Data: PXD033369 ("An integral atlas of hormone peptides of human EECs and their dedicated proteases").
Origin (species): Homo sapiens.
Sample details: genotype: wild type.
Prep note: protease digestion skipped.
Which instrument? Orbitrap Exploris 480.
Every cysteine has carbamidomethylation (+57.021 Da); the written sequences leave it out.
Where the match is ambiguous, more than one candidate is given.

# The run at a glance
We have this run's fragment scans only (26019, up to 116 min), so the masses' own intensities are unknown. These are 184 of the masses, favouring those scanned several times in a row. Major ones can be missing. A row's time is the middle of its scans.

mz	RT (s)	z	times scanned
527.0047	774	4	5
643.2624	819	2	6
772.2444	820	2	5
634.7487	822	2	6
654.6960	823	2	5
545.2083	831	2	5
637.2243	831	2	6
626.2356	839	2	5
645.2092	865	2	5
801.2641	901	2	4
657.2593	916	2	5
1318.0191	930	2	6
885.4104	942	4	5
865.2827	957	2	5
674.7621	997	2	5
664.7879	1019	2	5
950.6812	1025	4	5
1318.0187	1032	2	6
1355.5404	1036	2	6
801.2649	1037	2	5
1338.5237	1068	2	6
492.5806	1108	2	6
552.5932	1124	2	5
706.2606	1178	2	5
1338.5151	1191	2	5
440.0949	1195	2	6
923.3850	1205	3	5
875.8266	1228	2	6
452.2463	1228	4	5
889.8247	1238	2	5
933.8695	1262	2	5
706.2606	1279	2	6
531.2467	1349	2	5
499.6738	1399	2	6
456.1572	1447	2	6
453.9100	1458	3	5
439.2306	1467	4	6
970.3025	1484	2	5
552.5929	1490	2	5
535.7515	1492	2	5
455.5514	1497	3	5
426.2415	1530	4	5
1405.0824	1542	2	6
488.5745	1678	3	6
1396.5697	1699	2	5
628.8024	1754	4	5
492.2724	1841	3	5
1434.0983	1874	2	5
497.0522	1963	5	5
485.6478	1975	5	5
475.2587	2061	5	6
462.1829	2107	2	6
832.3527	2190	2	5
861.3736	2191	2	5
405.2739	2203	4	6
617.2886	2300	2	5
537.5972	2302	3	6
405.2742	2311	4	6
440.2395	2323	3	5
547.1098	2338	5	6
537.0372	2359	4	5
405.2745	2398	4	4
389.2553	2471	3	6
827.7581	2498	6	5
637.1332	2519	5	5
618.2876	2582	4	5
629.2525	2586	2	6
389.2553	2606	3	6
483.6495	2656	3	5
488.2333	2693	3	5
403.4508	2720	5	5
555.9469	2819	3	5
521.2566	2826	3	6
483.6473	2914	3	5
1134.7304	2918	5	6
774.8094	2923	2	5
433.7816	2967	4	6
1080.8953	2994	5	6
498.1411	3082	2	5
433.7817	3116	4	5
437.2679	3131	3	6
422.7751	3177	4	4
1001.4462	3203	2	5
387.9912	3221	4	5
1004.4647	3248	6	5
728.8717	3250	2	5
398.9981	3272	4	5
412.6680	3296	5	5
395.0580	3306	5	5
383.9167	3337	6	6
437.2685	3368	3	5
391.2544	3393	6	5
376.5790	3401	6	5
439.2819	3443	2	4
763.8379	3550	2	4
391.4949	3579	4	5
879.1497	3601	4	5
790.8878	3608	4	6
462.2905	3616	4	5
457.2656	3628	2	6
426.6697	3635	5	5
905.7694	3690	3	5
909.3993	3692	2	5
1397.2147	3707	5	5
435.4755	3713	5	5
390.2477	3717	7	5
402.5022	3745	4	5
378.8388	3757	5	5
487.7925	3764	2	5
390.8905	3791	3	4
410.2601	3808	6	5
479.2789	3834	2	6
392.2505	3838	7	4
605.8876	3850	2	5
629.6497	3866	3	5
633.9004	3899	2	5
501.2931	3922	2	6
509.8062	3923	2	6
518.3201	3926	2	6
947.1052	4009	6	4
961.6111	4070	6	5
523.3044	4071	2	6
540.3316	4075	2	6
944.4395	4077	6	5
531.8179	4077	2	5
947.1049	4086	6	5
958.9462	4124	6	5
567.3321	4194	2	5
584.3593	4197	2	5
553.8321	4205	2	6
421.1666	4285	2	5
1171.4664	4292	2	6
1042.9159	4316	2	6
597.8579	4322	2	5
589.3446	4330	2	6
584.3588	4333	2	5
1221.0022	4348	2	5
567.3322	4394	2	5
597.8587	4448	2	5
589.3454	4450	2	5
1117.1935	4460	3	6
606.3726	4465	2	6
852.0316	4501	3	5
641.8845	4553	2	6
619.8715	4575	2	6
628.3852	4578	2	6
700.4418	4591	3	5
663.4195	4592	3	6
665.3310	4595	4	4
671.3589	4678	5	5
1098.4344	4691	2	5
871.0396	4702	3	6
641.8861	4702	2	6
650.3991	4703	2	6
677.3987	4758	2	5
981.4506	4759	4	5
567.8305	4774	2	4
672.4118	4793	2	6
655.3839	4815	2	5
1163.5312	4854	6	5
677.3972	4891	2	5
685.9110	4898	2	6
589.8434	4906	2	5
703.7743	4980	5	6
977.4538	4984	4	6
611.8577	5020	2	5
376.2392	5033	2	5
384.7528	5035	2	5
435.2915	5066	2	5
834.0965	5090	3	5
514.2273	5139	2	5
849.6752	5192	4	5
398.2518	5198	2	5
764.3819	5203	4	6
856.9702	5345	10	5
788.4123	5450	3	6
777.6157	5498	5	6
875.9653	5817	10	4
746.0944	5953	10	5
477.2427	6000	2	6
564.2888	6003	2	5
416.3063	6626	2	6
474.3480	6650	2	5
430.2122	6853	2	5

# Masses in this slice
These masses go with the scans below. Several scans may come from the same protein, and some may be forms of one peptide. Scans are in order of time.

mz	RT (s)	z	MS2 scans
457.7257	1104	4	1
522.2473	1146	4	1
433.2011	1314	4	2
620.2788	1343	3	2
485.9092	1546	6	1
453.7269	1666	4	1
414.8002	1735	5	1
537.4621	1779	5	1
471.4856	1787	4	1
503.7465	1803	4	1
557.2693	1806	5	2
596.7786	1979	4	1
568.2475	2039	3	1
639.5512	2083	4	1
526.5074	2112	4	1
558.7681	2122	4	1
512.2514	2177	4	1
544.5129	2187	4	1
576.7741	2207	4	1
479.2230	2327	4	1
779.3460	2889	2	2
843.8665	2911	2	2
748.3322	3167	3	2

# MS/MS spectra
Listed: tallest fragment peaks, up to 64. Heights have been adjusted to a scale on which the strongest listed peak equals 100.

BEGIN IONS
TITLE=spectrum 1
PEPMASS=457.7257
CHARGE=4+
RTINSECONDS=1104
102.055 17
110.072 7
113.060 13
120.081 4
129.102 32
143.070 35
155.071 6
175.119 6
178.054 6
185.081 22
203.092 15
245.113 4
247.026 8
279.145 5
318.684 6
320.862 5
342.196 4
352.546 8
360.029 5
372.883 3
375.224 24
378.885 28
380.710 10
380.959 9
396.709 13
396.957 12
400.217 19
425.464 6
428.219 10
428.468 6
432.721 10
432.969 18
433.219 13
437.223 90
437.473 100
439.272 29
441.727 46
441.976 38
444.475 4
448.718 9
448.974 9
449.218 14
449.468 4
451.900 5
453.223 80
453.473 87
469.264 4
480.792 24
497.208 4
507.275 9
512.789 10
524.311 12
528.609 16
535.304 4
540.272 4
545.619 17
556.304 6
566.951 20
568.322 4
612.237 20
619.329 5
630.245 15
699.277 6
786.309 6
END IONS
Fragment assignments: a1 (102.055) | immonium F (120.081) | y1 (175.119) | y5^2 (318.684) | y8^3 (342.196) | y6^2 (375.224) | y13^4 (396.709) | y13^4+i (396.957) | y10^3 (400.217) | y14^4 (425.464) | y7^2 (439.272) | precursor-64^4 (441.727) | precursor-64^4+i (441.976) | precursor-18^4 (453.223) | precursor-17^4 (453.473) | y8-64^2 (480.792) | b4-18 (497.208) | y8^2 (512.789) | y9-64^2 (524.311) | y13^3 (528.609) | y9^2 (556.304) | y14^3 (566.951) | b5-18 (612.237) | y5-17 (619.329) | b5 (630.245) | b7-18 (786.309)
Rank 1: EDNRDSSM[Oxidation]KLSFRAR [almost certain]

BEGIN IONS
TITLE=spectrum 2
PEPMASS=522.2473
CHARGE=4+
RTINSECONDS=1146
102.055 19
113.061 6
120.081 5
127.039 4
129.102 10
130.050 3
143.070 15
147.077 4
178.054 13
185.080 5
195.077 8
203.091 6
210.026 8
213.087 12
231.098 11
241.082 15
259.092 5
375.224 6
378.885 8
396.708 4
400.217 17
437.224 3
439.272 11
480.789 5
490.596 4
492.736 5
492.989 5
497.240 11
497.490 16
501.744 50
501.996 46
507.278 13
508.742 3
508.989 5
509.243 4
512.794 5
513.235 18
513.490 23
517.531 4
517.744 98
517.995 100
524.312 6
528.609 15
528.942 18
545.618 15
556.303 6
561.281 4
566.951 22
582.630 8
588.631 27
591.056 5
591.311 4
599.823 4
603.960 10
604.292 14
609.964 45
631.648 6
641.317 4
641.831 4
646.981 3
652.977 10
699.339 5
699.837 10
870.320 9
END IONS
Against scan 1, the neutral mass is about 258.09 Da heavier. Recurring here: that scan's y6^2, y7^2, y8^2, y9^2, y10^3, y13^3 and y14^3.
Fragment assignments: a1 (102.055) | immonium F (120.081) | a2 (231.098) | b2-18 (241.082) | b2 (259.092) | y6^2 (375.224) | y10^3 (400.217) | y7^2 (439.272) | y8-64^2 (480.789) | y12^3 (490.596) | y8^2 (512.794) | precursor-18^4 (517.744) | precursor-17^4 (517.995) | y13^3 (528.609) | y13^3+i (528.942) | y9^2 (556.303) | y14^3 (566.951) | y10-17^2 (591.311) | y10^2 (599.823) | y15^3 (609.964) | y16^3 (652.977) | b7-18 (870.320)
Rank 1: EEEDNRDSSM[Oxidation]KLSFRAR [almost certain]

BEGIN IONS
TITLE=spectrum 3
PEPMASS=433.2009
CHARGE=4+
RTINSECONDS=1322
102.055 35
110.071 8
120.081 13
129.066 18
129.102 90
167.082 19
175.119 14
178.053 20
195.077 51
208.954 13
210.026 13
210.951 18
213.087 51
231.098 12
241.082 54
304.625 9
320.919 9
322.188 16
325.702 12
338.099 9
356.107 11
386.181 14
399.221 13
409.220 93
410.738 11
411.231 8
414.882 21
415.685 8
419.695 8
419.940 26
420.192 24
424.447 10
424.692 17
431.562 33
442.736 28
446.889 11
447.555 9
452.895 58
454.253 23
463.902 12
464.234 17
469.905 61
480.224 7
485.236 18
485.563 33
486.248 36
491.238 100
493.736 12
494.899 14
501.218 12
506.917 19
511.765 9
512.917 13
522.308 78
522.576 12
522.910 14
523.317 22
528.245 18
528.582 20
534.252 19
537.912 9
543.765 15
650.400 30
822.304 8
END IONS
Fragment assignments: a1 (102.055) | immonium F (120.081) | y1 (175.119) | a2 (231.098) | b2-18 (241.082) | y2 (322.188) | y5^2 (325.702) | b3-18 (356.107) | DNR internal (386.181) | y6^2 (399.221) | y3 (409.220) | y7-64^2 (410.738) | y10^3 (414.882) | y7^2 (442.736) | y11^3 (452.895) | y8-64^2 (454.253) | y8^2 (486.248) | y12^3 (491.238) | y9-64^2 (511.765) | y4 (522.308) | y13^3 (534.252) | y9^2 (543.765) | y5 (650.400)
Rank 1: EEDNRDSSM[Oxidation]KLSFR [almost certain]

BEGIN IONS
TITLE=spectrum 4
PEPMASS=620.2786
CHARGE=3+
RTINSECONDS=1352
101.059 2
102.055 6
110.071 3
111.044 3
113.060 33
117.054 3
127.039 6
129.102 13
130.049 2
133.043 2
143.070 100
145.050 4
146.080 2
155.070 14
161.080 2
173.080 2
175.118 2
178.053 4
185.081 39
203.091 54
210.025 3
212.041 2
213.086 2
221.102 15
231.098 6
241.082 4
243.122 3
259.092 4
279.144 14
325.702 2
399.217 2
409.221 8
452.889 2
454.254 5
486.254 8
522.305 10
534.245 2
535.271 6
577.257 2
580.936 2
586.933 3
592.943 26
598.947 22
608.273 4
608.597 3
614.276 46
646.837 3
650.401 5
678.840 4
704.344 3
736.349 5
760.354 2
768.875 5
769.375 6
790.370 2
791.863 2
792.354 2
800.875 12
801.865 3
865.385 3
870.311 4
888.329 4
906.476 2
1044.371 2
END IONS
Against scan 3, this peptide measures about 129.04 Da heavier. Recurring here: scan 3's y1, y3, y4, y5, y5^2, y6^2 and y8^2.
Fragment assignments: a1 (102.055) | y1 (175.118) | a2 (231.098) | b2-18 (241.082) | b2 (259.092) | y5^2 (325.702) | y6^2 (399.217) | y3 (409.221) | y8-64^2 (454.254) | y8^2 (486.254) | y4 (522.305) | precursor-64^3 (598.947) | precursor-18^3 (614.276) | y11-64^2 (646.837) | y5 (650.401) | y11^2 (678.840) | y12^2 (736.349) | y13-64^2 (768.875) | y13-64^2+i (769.375) | y13-18^2 (791.863) | y13-17^2 (792.354) | y13^2 (800.875) | y14^2 (865.385) | b7-18 (870.311) | b7 (888.329) | b9-18 (1044.371)
Rank 1: EEEDNRDSSM[Oxidation]KLSFR [almost certain]

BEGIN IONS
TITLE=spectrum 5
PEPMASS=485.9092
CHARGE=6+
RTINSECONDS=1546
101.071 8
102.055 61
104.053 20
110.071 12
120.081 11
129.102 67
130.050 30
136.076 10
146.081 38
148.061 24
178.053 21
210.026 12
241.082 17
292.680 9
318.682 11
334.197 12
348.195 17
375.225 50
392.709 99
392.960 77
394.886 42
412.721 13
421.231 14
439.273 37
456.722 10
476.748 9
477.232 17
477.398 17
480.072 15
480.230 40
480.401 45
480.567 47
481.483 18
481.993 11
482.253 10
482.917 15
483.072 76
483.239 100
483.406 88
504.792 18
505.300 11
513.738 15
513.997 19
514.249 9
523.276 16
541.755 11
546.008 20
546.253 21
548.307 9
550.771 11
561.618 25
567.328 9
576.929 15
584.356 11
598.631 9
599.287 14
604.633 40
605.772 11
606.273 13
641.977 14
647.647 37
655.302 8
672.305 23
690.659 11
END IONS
Relative to scan 1, this peptide measures about 1082.54 Da heavier. Recurring here: scan 1's y5^2, y6^2 and y7^2.
Fragment assignments: immonium Q (101.071) | immonium E (102.055) | immonium M (104.053) | immonium F (120.081) | b5^2 (292.680) | y5^2 (318.682) | b6-17^2 (348.195) | y6^2 (375.225) | y10^3 (394.886) | b7-17^2 (412.721) | b7^2 (421.231) | y7^2 (439.273) | b8-18^2 (476.748) | precursor-17^6 (483.072) | precursor-17^6+i (483.239) | precursor-17^6+2i (483.406) | y8^2 (504.792) | y13^3 (523.276) | b9-17^2 (541.755) | y9^2 (548.307) | y14^3 (561.618) | b5-17 (567.328) | b14^3 (576.929) | b5 (584.356) | y15^3 (604.633) | y16^3 (647.647) | b11^2 (672.305) | y17^3 (690.659)
Rank 1: KRLEGQEEEEDNRDSSMKLSFRAR [almost certain]

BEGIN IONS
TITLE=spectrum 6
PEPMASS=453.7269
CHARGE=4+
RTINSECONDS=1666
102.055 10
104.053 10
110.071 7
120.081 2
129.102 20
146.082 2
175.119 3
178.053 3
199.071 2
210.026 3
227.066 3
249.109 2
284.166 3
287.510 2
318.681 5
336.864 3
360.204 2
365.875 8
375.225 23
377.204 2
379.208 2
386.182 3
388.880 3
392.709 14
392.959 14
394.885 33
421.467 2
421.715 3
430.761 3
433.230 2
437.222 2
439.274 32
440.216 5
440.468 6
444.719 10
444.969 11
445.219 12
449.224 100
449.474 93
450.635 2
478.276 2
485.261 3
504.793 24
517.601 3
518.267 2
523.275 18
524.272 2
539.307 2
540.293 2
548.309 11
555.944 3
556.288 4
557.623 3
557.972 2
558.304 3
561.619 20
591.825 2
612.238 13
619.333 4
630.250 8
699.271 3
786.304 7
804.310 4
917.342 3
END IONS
Compared with scan 1, the neutral mass is about 16.00 Da lighter. The peaks in common include scan 1's b5, y1, y5^2, y6^2 and y7^2. Shifted by that mass, divided by the ion's charge: scan 1's y8^2 to 504.793, y8^3 to 336.864, y9^2 to 548.309, y10^3 to 394.885, y13^3 to 523.275.
Fragment assignments: a1 (102.055) | immonium M (104.053) | immonium F (120.081) | y1 (175.119) | b2-18 (227.066) | b4-18^2 (249.109) | y5^2 (318.681) | y8^3 (336.864) | y9^3 (365.875) | y6^2 (375.225) | DNR internal (386.182) | y13^4 (392.709) | y13^4+i (392.959) | y10^3 (394.885) | y14^4 (421.467) | y14^4+i (421.715) | y7-17^2 (430.761) | y11^3 (433.230) | y7^2 (439.274) | precursor-18^4 (449.224) | precursor-17^4 (449.474) | y12^3 (485.261) | y8^2 (504.793) | y13^3 (523.275) | y9-18^2 (539.307) | y9^2 (548.309) | y14^3 (561.619) | y10^2 (591.825) | b5-18 (612.238) | y5-17 (619.333) | b5 (630.250) | b6-18 (699.271) | b7-18 (786.304) | b7 (804.310) | b8-18 (917.342)
Rank 1: EDNRDSSMKLSFRAR [almost certain]

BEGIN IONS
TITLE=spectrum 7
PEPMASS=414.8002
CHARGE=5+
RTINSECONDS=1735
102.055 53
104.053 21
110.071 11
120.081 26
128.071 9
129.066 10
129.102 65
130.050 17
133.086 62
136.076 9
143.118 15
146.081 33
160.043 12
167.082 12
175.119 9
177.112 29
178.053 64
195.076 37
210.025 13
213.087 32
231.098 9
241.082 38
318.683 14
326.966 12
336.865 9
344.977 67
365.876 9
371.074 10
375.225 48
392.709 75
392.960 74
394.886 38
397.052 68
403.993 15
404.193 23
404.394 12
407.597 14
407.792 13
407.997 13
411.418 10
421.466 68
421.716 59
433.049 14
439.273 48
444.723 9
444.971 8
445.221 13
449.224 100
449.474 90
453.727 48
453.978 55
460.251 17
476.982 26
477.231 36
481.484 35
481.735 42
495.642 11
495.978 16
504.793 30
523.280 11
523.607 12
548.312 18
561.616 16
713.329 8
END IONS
Against scan 2, the neutral mass is about 16.00 Da lighter. Shared peaks include that scan's y6^2 and y7^2. Moved by the same mass, divided by the ion's charge: that scan's y8^2 to 504.793, y9^2 to 548.312, y10^3 to 394.886, y13^3 to 523.280, y14^3 to 561.616.
Fragment assignments: a1 (102.055) | immonium M (104.053) | immonium F (120.081) | y1 (175.119) | a2 (231.098) | b2-18 (241.082) | y5^2 (318.683) | y8^3 (336.865) | y9^3 (365.876) | y6^2 (375.225) | y10^3 (394.886) | y7^2 (439.273) | y8^2 (504.793) | y13^3 (523.280) | y9^2 (548.312) | y14^3 (561.616)
Rank 1: EEEDNRDSSMKLSFRAR [almost certain]

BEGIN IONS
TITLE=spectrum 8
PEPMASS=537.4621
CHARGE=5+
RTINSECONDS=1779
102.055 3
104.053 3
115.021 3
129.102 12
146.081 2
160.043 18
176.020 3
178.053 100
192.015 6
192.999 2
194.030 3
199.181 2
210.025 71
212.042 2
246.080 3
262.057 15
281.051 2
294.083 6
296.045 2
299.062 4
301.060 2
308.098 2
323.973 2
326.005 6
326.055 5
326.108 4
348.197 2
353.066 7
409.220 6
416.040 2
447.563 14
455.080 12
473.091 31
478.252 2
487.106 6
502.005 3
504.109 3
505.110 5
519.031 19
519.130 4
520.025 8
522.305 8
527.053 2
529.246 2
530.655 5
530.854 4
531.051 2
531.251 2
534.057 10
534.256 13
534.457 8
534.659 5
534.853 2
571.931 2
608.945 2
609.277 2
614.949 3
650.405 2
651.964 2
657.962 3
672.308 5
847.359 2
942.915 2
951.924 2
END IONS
Relative to scan 5, the neutral mass is about 227.14 Da lighter. The peaks in common include scan 5's b11^2. Shifted by that mass, divided by the ion's charge: that scan's y13^3 to 447.563 (y11^3 here), y16^3 to 571.931 (y14^3 here), y17^3 to 614.949 (y15^3 here).
Fragment assignments: immonium E (102.055) | immonium M (104.053) | b6-17^2 (348.197) | y3 (409.220) | y11^3 (447.563) | y8^2 (478.252) | y4 (522.305) | precursor-17^5 (534.057) | precursor-17^5+i (534.256) | precursor-17^5+2i (534.457) | precursor-17^5+3i (534.659) | y14^3 (571.931) | y15^3 (614.949) | y5 (650.405) | y16^3 (657.962) | b11^2 (672.308) | b16-18^2 (942.915) | b16^2 (951.924)
Rank 1: KRLEGQEEEEDNRDSSMKLSFR [highly likely]

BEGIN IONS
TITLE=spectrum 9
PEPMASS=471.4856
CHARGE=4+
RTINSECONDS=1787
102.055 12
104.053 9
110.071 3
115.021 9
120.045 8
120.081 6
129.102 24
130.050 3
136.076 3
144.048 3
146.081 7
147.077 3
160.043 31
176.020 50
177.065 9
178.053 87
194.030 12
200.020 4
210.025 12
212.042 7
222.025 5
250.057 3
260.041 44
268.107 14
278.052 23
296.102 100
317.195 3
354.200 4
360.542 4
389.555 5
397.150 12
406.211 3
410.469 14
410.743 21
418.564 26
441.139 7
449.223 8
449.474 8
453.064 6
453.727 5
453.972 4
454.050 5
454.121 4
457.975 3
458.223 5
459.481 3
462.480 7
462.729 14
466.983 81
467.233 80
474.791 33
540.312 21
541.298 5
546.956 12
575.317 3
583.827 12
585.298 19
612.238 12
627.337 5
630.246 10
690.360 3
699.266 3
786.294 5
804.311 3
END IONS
Against scan 6, this peptide measures about 71.03 Da heavier. Recurring here: scan 6's b5 and b7. Moved by the same mass, divided by the ion's charge: that scan's y5^2 to 354.200 (y6^2 here), y6^2 to 410.743 (y7^2 here), y7^2 to 474.791 (y8^2 here), y8^2 to 540.312 (y9^2 here), y8^3 to 360.542 (y9^3 here).
Fragment assignments: a1 (102.055) | immonium M (104.053) | immonium F (120.081) | y3 (317.195) | y6^2 (354.200) | y9^3 (360.542) | y10^3 (389.555) | y14^4 (410.469) | y7^2 (410.743) | y11^3 (418.564) | precursor-18^4 (466.983) | precursor-17^4 (467.233) | y8^2 (474.791) | y9^2 (540.312) | y14^3 (546.956) | y10-17^2 (575.317) | y10^2 (583.827) | y15^3 (585.298) | b5-18 (612.238) | y11^2 (627.337) | b5 (630.246) | y6-17 (690.360) | b6-18 (699.266) | b7-18 (786.294) | b7 (804.311)
Rank 1: EDNRDSSMKLSFRARA [almost certain]

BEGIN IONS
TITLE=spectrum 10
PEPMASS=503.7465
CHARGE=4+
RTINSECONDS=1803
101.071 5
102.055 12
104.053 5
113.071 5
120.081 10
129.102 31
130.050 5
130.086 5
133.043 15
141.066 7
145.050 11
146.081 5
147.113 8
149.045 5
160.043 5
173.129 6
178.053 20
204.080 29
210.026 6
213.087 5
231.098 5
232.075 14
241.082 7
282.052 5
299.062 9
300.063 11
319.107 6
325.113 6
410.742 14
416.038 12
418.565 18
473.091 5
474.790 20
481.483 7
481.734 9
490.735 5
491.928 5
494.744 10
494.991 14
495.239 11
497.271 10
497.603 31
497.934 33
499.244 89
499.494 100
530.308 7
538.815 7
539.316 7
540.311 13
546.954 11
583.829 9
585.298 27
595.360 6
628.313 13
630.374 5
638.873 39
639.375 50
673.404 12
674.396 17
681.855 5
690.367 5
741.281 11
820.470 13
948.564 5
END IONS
Against scan 9, this peptide measures about 129.04 Da heavier. Recurring here: that scan's y7^2, y8^2, y9^2, y10^2, y11^3, y14^3 and y15^3.
Fragment assignments: a1 (102.055) | immonium M (104.053) | immonium F (120.081) | a2 (231.098) | b2-18 (241.082) | y7^2 (410.742) | y11^3 (418.565) | y8^2 (474.790) | precursor-18^4 (499.244) | precursor-17^4 (499.494) | y9^2 (540.311) | y14^3 (546.954) | y10^2 (583.829) | y15^3 (585.298) | y16^3 (628.313) | y6-17 (690.367) | b6-18 (741.281) | y7 (820.470) | y8 (948.564)
Rank 1: EEDNRDSSMKLSFRARA [almost certain]

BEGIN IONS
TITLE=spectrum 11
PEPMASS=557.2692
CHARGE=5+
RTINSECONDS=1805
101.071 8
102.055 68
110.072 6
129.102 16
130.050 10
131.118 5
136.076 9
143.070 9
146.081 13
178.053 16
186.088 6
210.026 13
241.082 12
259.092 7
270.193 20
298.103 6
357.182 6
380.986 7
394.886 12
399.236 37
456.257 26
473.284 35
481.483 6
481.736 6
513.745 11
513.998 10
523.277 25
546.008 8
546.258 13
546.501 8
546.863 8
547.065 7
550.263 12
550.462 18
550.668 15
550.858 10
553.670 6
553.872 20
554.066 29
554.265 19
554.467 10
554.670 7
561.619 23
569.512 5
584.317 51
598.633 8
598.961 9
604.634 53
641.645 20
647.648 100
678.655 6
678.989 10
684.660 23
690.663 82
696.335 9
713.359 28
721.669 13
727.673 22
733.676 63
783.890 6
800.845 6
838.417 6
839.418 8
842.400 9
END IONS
Relative to scan 5, the neutral mass is about 128.10 Da lighter. Recurring here: scan 5's y10^3, y13^3, y14^3, y15^3, y16^3 and y17^3. Shifted by that mass, divided by the ion's charge: scan 5's b5 to 456.257 (b4 here), b7^2 to 357.182 (b6^2 here).
Fragment assignments: immonium Q (101.071) | immonium E (102.055) | GQ internal (186.088) | EE-18 internal (241.082) | EE internal (259.092) | b2 (270.193) | b6^2 (357.182) | y10^3 (394.886) | b3 (399.236) | b4 (456.257) | y13^3 (523.277) | precursor-18^5 (553.670) | y14^3 (561.619) | b5 (584.317) | y15^3 (604.634) | y16^3 (647.648) | y17^3 (690.663) | b6-17 (696.335) | b6 (713.359) | y18^3 (733.676) | b13^2 (800.845) | b7 (842.400)
Rank 1: RLEGQEEEEDNRDSSMKLSFRAR [highly likely]

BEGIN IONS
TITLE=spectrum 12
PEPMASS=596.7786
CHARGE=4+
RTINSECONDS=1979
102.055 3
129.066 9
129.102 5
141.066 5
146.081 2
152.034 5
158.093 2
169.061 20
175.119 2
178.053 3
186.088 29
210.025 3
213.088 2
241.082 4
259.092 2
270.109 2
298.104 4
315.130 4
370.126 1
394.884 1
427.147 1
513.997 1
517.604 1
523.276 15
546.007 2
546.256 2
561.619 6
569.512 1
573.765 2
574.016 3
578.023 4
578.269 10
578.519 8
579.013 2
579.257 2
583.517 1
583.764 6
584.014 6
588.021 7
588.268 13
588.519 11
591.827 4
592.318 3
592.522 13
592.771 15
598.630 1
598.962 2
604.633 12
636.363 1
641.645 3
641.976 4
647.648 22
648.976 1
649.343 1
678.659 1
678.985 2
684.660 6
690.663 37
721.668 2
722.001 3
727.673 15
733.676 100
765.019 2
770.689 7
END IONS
Against scan 7, this peptide measures about 314.12 Da heavier. Recurring here: that scan's y1, y10^3, y13^3 and y14^3.
Fragment assignments: immonium E (102.055) | a2 (158.093) | b2-17 (169.061) | y1 (175.119) | b2 (186.088) | EE-18 internal (241.082) | EE internal (259.092) | b3-17 (298.104) | b3 (315.130) | y10^3 (394.884) | b4-17 (427.147) | y13^3 (523.276) | y14^3 (561.619) | y10^2 (591.827) | precursor-17^4 (592.522) | precursor-17^4+i (592.771) | y15^3 (604.633) | y5 (636.363) | y16^3 (647.648) | y11^2 (649.343) | y17^3 (690.663) | y18^3 (733.676)
Rank 1: GQEEEEDNRDSSMKLSFRAR [almost certain]

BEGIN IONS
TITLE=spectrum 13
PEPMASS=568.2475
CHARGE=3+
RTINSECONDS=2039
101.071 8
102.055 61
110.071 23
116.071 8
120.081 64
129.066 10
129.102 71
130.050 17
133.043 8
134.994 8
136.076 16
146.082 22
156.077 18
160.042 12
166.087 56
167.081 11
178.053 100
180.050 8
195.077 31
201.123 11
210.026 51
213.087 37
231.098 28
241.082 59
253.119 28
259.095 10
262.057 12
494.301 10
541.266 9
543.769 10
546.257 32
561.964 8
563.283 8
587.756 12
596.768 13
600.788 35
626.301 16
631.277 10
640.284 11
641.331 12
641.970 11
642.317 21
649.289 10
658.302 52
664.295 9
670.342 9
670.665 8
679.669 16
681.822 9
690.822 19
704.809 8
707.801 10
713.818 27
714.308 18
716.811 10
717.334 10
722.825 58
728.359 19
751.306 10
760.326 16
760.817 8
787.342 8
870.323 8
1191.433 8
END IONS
Compared with scan 4, this peptide measures about 156.09 Da lighter. Recurring here: that scan's b2. Moved by the same mass, divided by the ion's charge: scan 4's y5 to 494.301 (y4 here), y11^2 to 600.788 (y10^2 here), y12^2 to 658.302 (y11^2 here), y13^2 to 722.825 (y12^2 here), y14^2 to 787.342 (y13^2 here).
Fragment assignments: a1 (102.055) | immonium F (120.081) | y1 (166.087) | LS internal (201.123) | a2 (231.098) | b2-18 (241.082) | y2 (253.119) | b2 (259.095) | y4 (494.301) | y9^2 (543.769) | y10^2 (600.788) | y11-64^2 (626.301) | y5 (641.331) | y11-18^2 (649.289) | y11^2 (658.302) | y12-64^2 (690.822) | y12-18^2 (713.818) | y12-17^2 (714.308) | b12-18^2 (716.811) | y12^2 (722.825) | y6 (728.359) | b13-18^2 (760.326) | b13-17^2 (760.817) | y13^2 (787.342) | b7-18 (870.323) | b10-18 (1191.433)
Rank 1: EEEDNRDSSM[Oxidation]KLSF [almost certain]

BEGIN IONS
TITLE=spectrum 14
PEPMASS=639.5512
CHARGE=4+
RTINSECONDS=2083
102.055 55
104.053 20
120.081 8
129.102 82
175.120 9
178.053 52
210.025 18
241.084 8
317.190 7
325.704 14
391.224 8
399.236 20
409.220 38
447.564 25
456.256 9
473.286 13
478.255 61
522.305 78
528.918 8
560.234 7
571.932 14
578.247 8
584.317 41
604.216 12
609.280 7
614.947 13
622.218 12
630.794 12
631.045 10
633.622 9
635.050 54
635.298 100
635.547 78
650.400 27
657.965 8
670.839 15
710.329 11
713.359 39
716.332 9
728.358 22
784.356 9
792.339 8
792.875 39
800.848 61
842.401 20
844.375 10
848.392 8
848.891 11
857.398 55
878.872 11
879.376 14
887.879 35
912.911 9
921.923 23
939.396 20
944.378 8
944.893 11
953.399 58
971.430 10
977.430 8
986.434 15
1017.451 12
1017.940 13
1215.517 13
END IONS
Relative to scan 8, this peptide measures about 128.10 Da lighter. Recurring here: scan 8's y3, y4, y5, y8^2, y11^3, y14^3, y15^3 and y16^3. Moved by the same mass, divided by the ion's charge: that scan's b16^2 to 887.879 (b15^2 here).
Fragment assignments: immonium E (102.055) | immonium M (104.053) | immonium F (120.081) | y1 (175.120) | y5-17^2 (317.190) | y5^2 (325.704) | y6^2 (391.224) | b3 (399.236) | y3 (409.220) | y11^3 (447.564) | b4 (456.256) | y8^2 (478.255) | y4 (522.305) | y13^3 (528.918) | y14^3 (571.932) | b5 (584.317) | y15^3 (614.947) | precursor-18^4 (635.050) | precursor-17^4 (635.298) | precursor-17^4+i (635.547) | y5 (650.400) | y16^3 (657.965) | y11^2 (670.839) | b6 (713.359) | b18^3 (716.332) | y12^2 (728.358) | y13-17^2 (784.356) | b13-17^2 (792.339) | y13^2 (792.875) | b13^2 (800.848) | b7 (842.401) | y14-18^2 (848.392) | y14-17^2 (848.891) | y14^2 (857.398) | b15-18^2 (878.872) | b15-17^2 (879.376) | b15^2 (887.879) | y15-18^2 (912.911) | y15^2 (921.923) | b16-17^2 (944.893) | b16^2 (953.399) | y16-18^2 (977.430) | y16^2 (986.434) | b17^2 (1017.451) | b10 (1215.517)
Rank 1: RLEGQEEEEDNRDSSMKLSFR [almost certain]

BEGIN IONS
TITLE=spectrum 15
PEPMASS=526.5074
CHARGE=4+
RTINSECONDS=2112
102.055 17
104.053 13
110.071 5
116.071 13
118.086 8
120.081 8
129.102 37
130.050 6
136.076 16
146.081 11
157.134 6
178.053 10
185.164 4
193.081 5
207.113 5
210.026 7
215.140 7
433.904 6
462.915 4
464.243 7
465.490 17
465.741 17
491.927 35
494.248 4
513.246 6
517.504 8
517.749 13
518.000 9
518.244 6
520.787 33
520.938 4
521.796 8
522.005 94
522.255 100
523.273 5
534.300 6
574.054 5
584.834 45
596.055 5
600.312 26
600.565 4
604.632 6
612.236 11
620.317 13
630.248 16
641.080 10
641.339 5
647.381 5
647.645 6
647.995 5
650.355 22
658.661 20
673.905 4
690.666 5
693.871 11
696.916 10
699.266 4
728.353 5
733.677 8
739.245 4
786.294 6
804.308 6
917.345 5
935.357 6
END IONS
Relative to scan 9, this peptide measures about 220.09 Da heavier. Recurring here: that scan's b5 and b7. Shifted by that mass, divided by the ion's charge: that scan's y6^2 to 464.243 (y8^2 here), y7^2 to 520.787 (y9^2 here), y8^2 to 584.834 (y10^2 here), y9^2 to 650.355 (y11^2 here), y9^3 to 433.904 (y11^3 here).
Fragment assignments: a1 (102.055) | immonium M (104.053) | immonium F (120.081) | immonium Y (136.076) | y11^3 (433.904) | y12^3 (462.915) | y8^2 (464.243) | y16^4 (465.490) | y16^4+i (465.741) | y13^3 (491.927) | y17^4 (494.248) | y9^2 (520.787) | precursor-18^4 (522.005) | precursor-17^4 (522.255) | y10^2 (584.834) | b5-18 (612.236) | y16^3 (620.317) | b5 (630.248) | y11^2 (650.355) | y17^3 (658.661) | y12^2 (693.871) | b6-18 (699.266) | b7 (804.308) | b8-18 (917.345) | b8 (935.357)
Rank 1: EDNRDSSMKLSFRARAYG [highly likely]

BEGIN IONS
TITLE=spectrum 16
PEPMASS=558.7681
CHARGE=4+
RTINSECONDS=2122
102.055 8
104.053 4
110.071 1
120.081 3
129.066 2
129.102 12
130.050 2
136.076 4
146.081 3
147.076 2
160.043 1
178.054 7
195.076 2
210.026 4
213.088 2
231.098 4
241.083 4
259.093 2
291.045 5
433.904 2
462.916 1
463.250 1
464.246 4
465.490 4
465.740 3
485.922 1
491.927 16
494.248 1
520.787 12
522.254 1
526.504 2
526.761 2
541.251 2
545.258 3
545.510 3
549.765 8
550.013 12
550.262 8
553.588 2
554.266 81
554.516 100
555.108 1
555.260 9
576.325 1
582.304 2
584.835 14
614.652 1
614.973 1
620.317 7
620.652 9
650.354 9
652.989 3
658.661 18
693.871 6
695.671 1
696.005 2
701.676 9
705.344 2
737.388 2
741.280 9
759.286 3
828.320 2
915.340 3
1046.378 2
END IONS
Against scan 15, this peptide measures about 129.04 Da heavier. Recurring here: scan 15's y11^3, y12^2, y12^3, y13^3, y16^3, y16^4, y17^3 and y17^4. Shifted by that mass: scan 15's b5 to 759.286 (b6 here).
Fragment assignments: a1 (102.055) | immonium M (104.053) | immonium F (120.081) | immonium Y (136.076) | a2 (231.098) | b2-18 (241.083) | b2 (259.093) | y11^3 (433.904) | y12^3 (462.916) | y12^3+i (463.250) | y8^2 (464.246) | y16^4 (465.490) | y16^4+i (465.740) | y13^3 (491.927) | y17^4 (494.248) | y9^2 (520.787) | y18^4 (526.504) | precursor-18^4 (554.266) | precursor-17^4 (554.516) | y10-17^2 (576.325) | y15^3 (582.304) | y10^2 (584.835) | y16^3 (620.317) | y16^3+i (620.652) | y11^2 (650.354) | y17^3 (658.661) | y12^2 (693.871) | y18^3 (701.676) | y13^2 (737.388) | b6-18 (741.280) | b6 (759.286) | b7-18 (828.320) | b8-18 (915.340) | b9-18 (1046.378)
Rank 1: EEDNRDSSMKLSFRARAYG [almost certain]

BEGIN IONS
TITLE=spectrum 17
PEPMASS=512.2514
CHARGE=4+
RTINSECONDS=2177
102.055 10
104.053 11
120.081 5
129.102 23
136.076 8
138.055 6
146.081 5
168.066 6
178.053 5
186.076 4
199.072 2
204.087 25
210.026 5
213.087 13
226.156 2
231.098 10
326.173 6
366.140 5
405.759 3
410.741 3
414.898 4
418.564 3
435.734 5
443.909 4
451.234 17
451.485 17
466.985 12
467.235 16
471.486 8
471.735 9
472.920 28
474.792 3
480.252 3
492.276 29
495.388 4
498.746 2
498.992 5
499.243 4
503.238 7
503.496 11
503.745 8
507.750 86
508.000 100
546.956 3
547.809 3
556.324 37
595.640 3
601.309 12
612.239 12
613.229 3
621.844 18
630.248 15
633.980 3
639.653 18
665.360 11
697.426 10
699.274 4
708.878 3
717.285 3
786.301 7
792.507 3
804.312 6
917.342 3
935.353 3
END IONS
Against scan 15, this peptide measures about 57.02 Da lighter. The peaks in common include that scan's b5, b7 and b8. Shifted by that mass, divided by the ion's charge: scan 15's y8^2 to 435.734 (y7^2 here), y9^2 to 492.276 (y8^2 here), y10^2 to 556.324 (y9^2 here), y11^2 to 621.844 (y10^2 here), y11^3 to 414.898 (y10^3 here).
Fragment assignments: a1 (102.055) | immonium M (104.053) | immonium F (120.081) | immonium Y (136.076) | y10^3 (414.898) | y7^2 (435.734) | y11^3 (443.909) | y15^4 (451.234) | y15^4+i (451.485) | y12^3 (472.920) | y4 (480.252) | y8^2 (492.276) | precursor-18^4 (507.750) | precursor-17^4 (508.000) | y9-17^2 (547.809) | y9^2 (556.324) | y15^3 (601.309) | b5-18 (612.239) | b5-17 (613.229) | y10^2 (621.844) | b5 (630.248) | y16^3 (639.653) | y11^2 (665.360) | b6-18 (699.274) | y12^2 (708.878) | b6 (717.285) | b7-18 (786.301) | b7 (804.312) | b8-18 (917.342) | b8 (935.353)
Rank 1: EDNRDSSMKLSFRARAY [almost certain]

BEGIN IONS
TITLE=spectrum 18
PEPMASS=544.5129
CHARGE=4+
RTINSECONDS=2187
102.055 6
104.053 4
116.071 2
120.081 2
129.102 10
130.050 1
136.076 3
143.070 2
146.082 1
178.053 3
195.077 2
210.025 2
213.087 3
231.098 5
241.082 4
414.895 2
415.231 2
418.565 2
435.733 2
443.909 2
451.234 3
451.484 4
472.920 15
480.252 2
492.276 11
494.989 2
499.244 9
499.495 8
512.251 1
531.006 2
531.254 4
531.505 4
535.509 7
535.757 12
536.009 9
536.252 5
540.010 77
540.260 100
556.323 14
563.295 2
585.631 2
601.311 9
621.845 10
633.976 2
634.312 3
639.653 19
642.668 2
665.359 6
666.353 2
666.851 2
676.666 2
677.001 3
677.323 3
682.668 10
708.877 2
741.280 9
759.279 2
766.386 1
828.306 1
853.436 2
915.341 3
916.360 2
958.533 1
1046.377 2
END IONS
Relative to scan 16, the neutral mass is about 57.02 Da lighter. Shifted by that mass, divided by the ion's charge: that scan's y8^2 to 435.733 (y7^2 here), y9^2 to 492.276 (y8^2 here), y10^2 to 556.323 (y9^2 here), y11^2 to 621.845 (y10^2 here), y11^3 to 414.895 (y10^3 here).
Fragment assignments: a1 (102.055) | immonium M (104.053) | immonium F (120.081) | immonium Y (136.076) | a2 (231.098) | b2-18 (241.082) | y10^3 (414.895) | y10^3+i (415.231) | y7^2 (435.733) | y11^3 (443.909) | y15^4 (451.234) | y15^4+i (451.484) | y12^3 (472.920) | y4 (480.252) | y8^2 (492.276) | y17^4 (512.251) | precursor-18^4 (540.010) | precursor-17^4 (540.260) | y9^2 (556.323) | y14^3 (563.295) | y15^3 (601.311) | y10^2 (621.845) | y16^3 (639.653) | y11^2 (665.359) | y17^3 (682.668) | y12^2 (708.877) | b6-18 (741.280) | y13^2 (766.386) | b7-18 (828.306) | y7-17 (853.436) | b8-18 (915.341) | b9-18 (1046.377)
Rank 1: EEDNRDSSMKLSFRARAY [almost certain]

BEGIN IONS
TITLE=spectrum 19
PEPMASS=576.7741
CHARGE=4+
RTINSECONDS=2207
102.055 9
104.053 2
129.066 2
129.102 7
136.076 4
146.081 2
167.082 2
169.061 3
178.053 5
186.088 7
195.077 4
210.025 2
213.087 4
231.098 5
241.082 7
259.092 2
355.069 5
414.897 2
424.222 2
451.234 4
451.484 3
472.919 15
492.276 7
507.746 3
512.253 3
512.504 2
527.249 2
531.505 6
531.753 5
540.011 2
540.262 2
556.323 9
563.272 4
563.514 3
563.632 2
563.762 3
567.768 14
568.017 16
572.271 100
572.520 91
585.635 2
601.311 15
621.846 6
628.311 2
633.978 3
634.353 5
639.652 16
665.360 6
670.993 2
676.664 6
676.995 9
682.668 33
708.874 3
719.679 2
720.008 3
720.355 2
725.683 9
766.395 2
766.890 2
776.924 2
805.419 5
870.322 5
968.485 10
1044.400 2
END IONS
Against scan 18, the neutral mass is about 129.04 Da heavier. Shared peaks include that scan's y11^2, y12^2, y12^3, y13^2, y15^3, y16^3, y17^3 and y17^4.
Fragment assignments: a1 (102.055) | immonium M (104.053) | immonium Y (136.076) | a2 (231.098) | b2-18 (241.082) | b2 (259.092) | y10^3 (414.897) | y12^3 (472.919) | y8^2 (492.276) | y17^4 (512.253) | y17^4+i (512.504) | y9^2 (556.323) | precursor-18^4 (572.271) | precursor-17^4 (572.520) | y15^3 (601.311) | y10^2 (621.846) | y16^3 (639.652) | y11^2 (665.360) | y17^3 (682.668) | y12^2 (708.874) | y18^3 (725.683) | y13^2 (766.395) | y13^2+i (766.890) | b7-18 (870.322)
Rank 1: EEEDNRDSSMKLSFRARAY [almost certain]

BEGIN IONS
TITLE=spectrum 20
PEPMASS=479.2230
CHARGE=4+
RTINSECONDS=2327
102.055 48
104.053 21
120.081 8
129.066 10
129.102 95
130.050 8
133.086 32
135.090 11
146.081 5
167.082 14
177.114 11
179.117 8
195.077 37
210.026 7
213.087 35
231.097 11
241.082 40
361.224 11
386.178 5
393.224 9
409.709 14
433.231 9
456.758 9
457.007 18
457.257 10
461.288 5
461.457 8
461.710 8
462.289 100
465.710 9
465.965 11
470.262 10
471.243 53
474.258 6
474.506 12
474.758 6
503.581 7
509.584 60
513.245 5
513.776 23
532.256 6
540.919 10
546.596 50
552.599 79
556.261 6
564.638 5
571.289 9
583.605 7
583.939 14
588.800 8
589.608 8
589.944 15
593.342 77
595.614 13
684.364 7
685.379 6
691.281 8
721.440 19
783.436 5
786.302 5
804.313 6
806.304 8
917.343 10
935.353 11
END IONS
Against scan 7, this peptide measures about 156.10 Da lighter. Shifted by that mass, divided by the ion's charge: that scan's y7^2 to 361.224 (y6^2 here), y9^2 to 470.262 (y8^2 here), y13^3 to 471.243 (y12^3 here), y14^3 to 509.584 (y13^3 here).
Fragment assignments: a1 (102.055) | immonium M (104.053) | immonium F (120.081) | a2 (231.097) | b2-18 (241.082) | y6^2 (361.224) | DNR internal (386.178) | y3 (393.224) | y11^3 (433.231) | y8^2 (470.262) | y12^3 (471.243) | y13^3 (509.584) | y9^2 (513.776) | y14^3 (552.599) | y10^2 (571.289) | y5 (593.342) | y15^3 (595.614) | y6 (721.440)
Rank 1: EEEDNRDSSMKLSFRA [almost certain]

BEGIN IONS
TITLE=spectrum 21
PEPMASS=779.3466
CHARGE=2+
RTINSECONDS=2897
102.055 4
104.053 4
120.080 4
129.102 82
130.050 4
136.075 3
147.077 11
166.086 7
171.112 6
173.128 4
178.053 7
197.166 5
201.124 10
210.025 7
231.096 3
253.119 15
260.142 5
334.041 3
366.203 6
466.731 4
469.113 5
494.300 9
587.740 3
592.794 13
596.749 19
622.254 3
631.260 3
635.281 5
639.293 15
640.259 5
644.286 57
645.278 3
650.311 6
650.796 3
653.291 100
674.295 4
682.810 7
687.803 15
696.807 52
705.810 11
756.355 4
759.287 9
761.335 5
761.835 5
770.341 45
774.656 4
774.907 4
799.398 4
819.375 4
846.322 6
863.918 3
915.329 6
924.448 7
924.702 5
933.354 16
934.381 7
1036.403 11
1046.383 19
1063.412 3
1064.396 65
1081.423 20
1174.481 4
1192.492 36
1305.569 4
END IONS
Compared with scan 13, the neutral mass is about 145.04 Da lighter. The peaks in common include scan 13's y1, y2 and y4. Moved by the same mass, divided by the ion's charge: that scan's y12^2 to 650.311 (y11^2 here).
Fragment assignments: a1 (102.055) | immonium M (104.053) | immonium F (120.080) | y1 (166.086) | LS-28 internal (173.128) | LS internal (201.124) | a2 (231.096) | y2 (253.119) | MK internal (260.142) | y3 (366.203) | y4 (494.300) | b10-18^2 (587.740) | y10^2 (592.794) | b10^2 (596.749) | b11-18^2 (644.286) | y11^2 (650.311) | b11^2 (653.291) | b12-18^2 (687.803) | b12^2 (696.807) | b6 (759.287) | precursor-18^2 (770.341) | y7 (799.398) | b7 (846.322) | b8 (933.354) | a9 (1036.403) | b9-18 (1046.383) | b9 (1064.396) | b10-18 (1174.481) | b10 (1192.492) | b11 (1305.569)
Rank 1: EEDNRDSSMKLSF [almost certain]

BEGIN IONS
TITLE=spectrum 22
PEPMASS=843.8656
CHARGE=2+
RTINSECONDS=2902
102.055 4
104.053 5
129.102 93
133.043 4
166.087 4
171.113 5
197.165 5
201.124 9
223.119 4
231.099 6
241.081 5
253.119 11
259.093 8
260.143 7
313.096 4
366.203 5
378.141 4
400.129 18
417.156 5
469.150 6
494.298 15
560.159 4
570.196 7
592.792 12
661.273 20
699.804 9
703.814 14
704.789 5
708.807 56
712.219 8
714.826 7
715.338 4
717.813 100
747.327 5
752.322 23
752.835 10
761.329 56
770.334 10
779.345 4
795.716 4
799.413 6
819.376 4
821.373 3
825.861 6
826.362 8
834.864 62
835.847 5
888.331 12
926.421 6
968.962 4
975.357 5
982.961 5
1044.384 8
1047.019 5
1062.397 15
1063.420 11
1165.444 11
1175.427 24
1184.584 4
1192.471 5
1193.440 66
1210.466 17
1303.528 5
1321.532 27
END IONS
Against scan 13, this peptide measures about 16.00 Da lighter. The peaks in common include that scan's b2, y1, y2 and y4. Moved by the same mass, divided by the ion's charge: scan 13's y10^2 to 592.792, y12^2 to 714.826, y13^2 to 779.345.
Fragment assignments: a1 (102.055) | immonium M (104.053) | y1 (166.087) | LS internal (201.124) | a2 (231.099) | b2-18 (241.081) | y2 (253.119) | b2 (259.093) | MK internal (260.143) | y3 (366.203) | y4 (494.298) | y10^2 (592.792) | b11^2 (661.273) | b12-18^2 (708.807) | y12^2 (714.826) | b12^2 (717.813) | b13-18^2 (752.322) | b13^2 (761.329) | y13-18^2 (770.334) | y13^2 (779.345) | precursor-18^2 (834.864) | b7 (888.331) | b8 (975.357) | b9-18 (1044.384) | b9 (1062.397) | a10 (1165.444) | b10-18 (1175.427) | y10 (1184.584) | b10 (1193.440) | b11-18 (1303.528) | b11 (1321.532)
Rank 1: EEEDNRDSSMKLSF [almost certain]

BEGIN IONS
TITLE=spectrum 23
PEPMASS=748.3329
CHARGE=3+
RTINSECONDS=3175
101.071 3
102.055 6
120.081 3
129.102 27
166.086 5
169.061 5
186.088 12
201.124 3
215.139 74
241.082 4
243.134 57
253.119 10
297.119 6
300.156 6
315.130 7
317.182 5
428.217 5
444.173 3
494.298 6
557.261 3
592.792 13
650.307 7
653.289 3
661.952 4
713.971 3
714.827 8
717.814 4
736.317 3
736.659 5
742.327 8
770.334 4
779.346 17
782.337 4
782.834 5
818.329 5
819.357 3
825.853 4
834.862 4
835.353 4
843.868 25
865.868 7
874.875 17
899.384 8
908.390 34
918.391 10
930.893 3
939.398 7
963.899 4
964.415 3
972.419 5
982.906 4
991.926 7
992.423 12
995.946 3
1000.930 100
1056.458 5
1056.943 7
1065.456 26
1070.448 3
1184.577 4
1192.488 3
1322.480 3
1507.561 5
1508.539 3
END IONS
Against scan 22, this peptide measures about 556.26 Da heavier. Shared peaks include that scan's y1, y2, y4, y10, y10^2, y12^2 and y13^2. Moved by the same mass, divided by the ion's charge: scan 22's b11^2 to 939.398 (b16^2 here), b12^2 to 995.946 (b17^2 here).
Fragment assignments: immonium Q (101.071) | immonium E (102.055) | immonium F (120.081) | y1 (166.086) | GQ internal (186.088) | LS internal (201.124) | a2 (215.139) | b2 (243.134) | y2 (253.119) | EGQ-18 internal (297.119) | b3 (300.156) | EGQ internal (315.130) | b4 (428.217) | EGQE internal (444.173) | y4 (494.298) | b5 (557.261) | y10^2 (592.792) | y11^2 (650.307) | y12^2 (714.827) | precursor-18^3 (742.327) | y13^2 (779.346) | y14-18^2 (834.862) | y14-17^2 (835.353) | y14^2 (843.868) | y15-18^2 (899.384) | y15^2 (908.390) | b16^2 (939.398) | y16-17^2 (963.899) | y16^2 (972.419) | y17-18^2 (991.926) | y17-17^2 (992.423) | b17^2 (995.946) | y17^2 (1000.930) | y18-17^2 (1056.943) | y18^2 (1065.456) | y10 (1184.577)
Rank 1: LEGQEEEEDNRDSSMKLSF [almost certain]

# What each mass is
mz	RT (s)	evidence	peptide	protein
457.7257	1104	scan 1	EDNRDSSM[Oxidation]KLSFRAR	CHGA
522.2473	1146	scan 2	EEEDNRDSSM[Oxidation]KLSFRAR	CHGA
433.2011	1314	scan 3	EEDNRDSSM[Oxidation]KLSFR	CHGA
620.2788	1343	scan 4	EEEDNRDSSM[Oxidation]KLSFR	CHGA
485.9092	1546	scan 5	KRLEGQEEEEDNRDSSMKLSFRAR	CHGA
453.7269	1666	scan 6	EDNRDSSMKLSFRAR	CHGA
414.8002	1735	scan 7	EEEDNRDSSMKLSFRAR	CHGA
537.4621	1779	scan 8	KRLEGQEEEEDNRDSSMKLSFR	CHGA
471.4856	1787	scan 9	EDNRDSSMKLSFRARA	CHGA
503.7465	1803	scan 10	EEDNRDSSMKLSFRARA	CHGA
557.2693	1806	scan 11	RLEGQEEEEDNRDSSMKLSFRAR	CHGA
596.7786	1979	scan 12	GQEEEEDNRDSSMKLSFRAR	CHGA
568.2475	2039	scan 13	EEEDNRDSSM[Oxidation]KLSF	CHGA
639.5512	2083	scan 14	RLEGQEEEEDNRDSSMKLSFR	CHGA
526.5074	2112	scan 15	EDNRDSSMKLSFRARAYG	CHGA
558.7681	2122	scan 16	EEDNRDSSMKLSFRARAYG	CHGA
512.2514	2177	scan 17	EDNRDSSMKLSFRARAY	CHGA
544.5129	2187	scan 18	EEDNRDSSMKLSFRARAY	CHGA
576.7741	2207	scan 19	EEEDNRDSSMKLSFRARAY	CHGA
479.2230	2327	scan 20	EEEDNRDSSMKLSFRA	CHGA
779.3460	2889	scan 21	EEDNRDSSMKLSF	CHGA
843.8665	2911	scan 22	EEEDNRDSSMKLSF	CHGA
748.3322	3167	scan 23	LEGQEEEEDNRDSSMKLSF	CHGA

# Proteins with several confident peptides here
- Scans 1, 2, 3, 4, 5, 6, 7, 8, 9, 10, 11, 12, 13, 14, 15, 16, 17, 18, 19, 20, 21, 22 and 23: 20 peptides of Chromogranin-A (CHGA, P10645). These scans cover residues 356-382 of its 457 residues.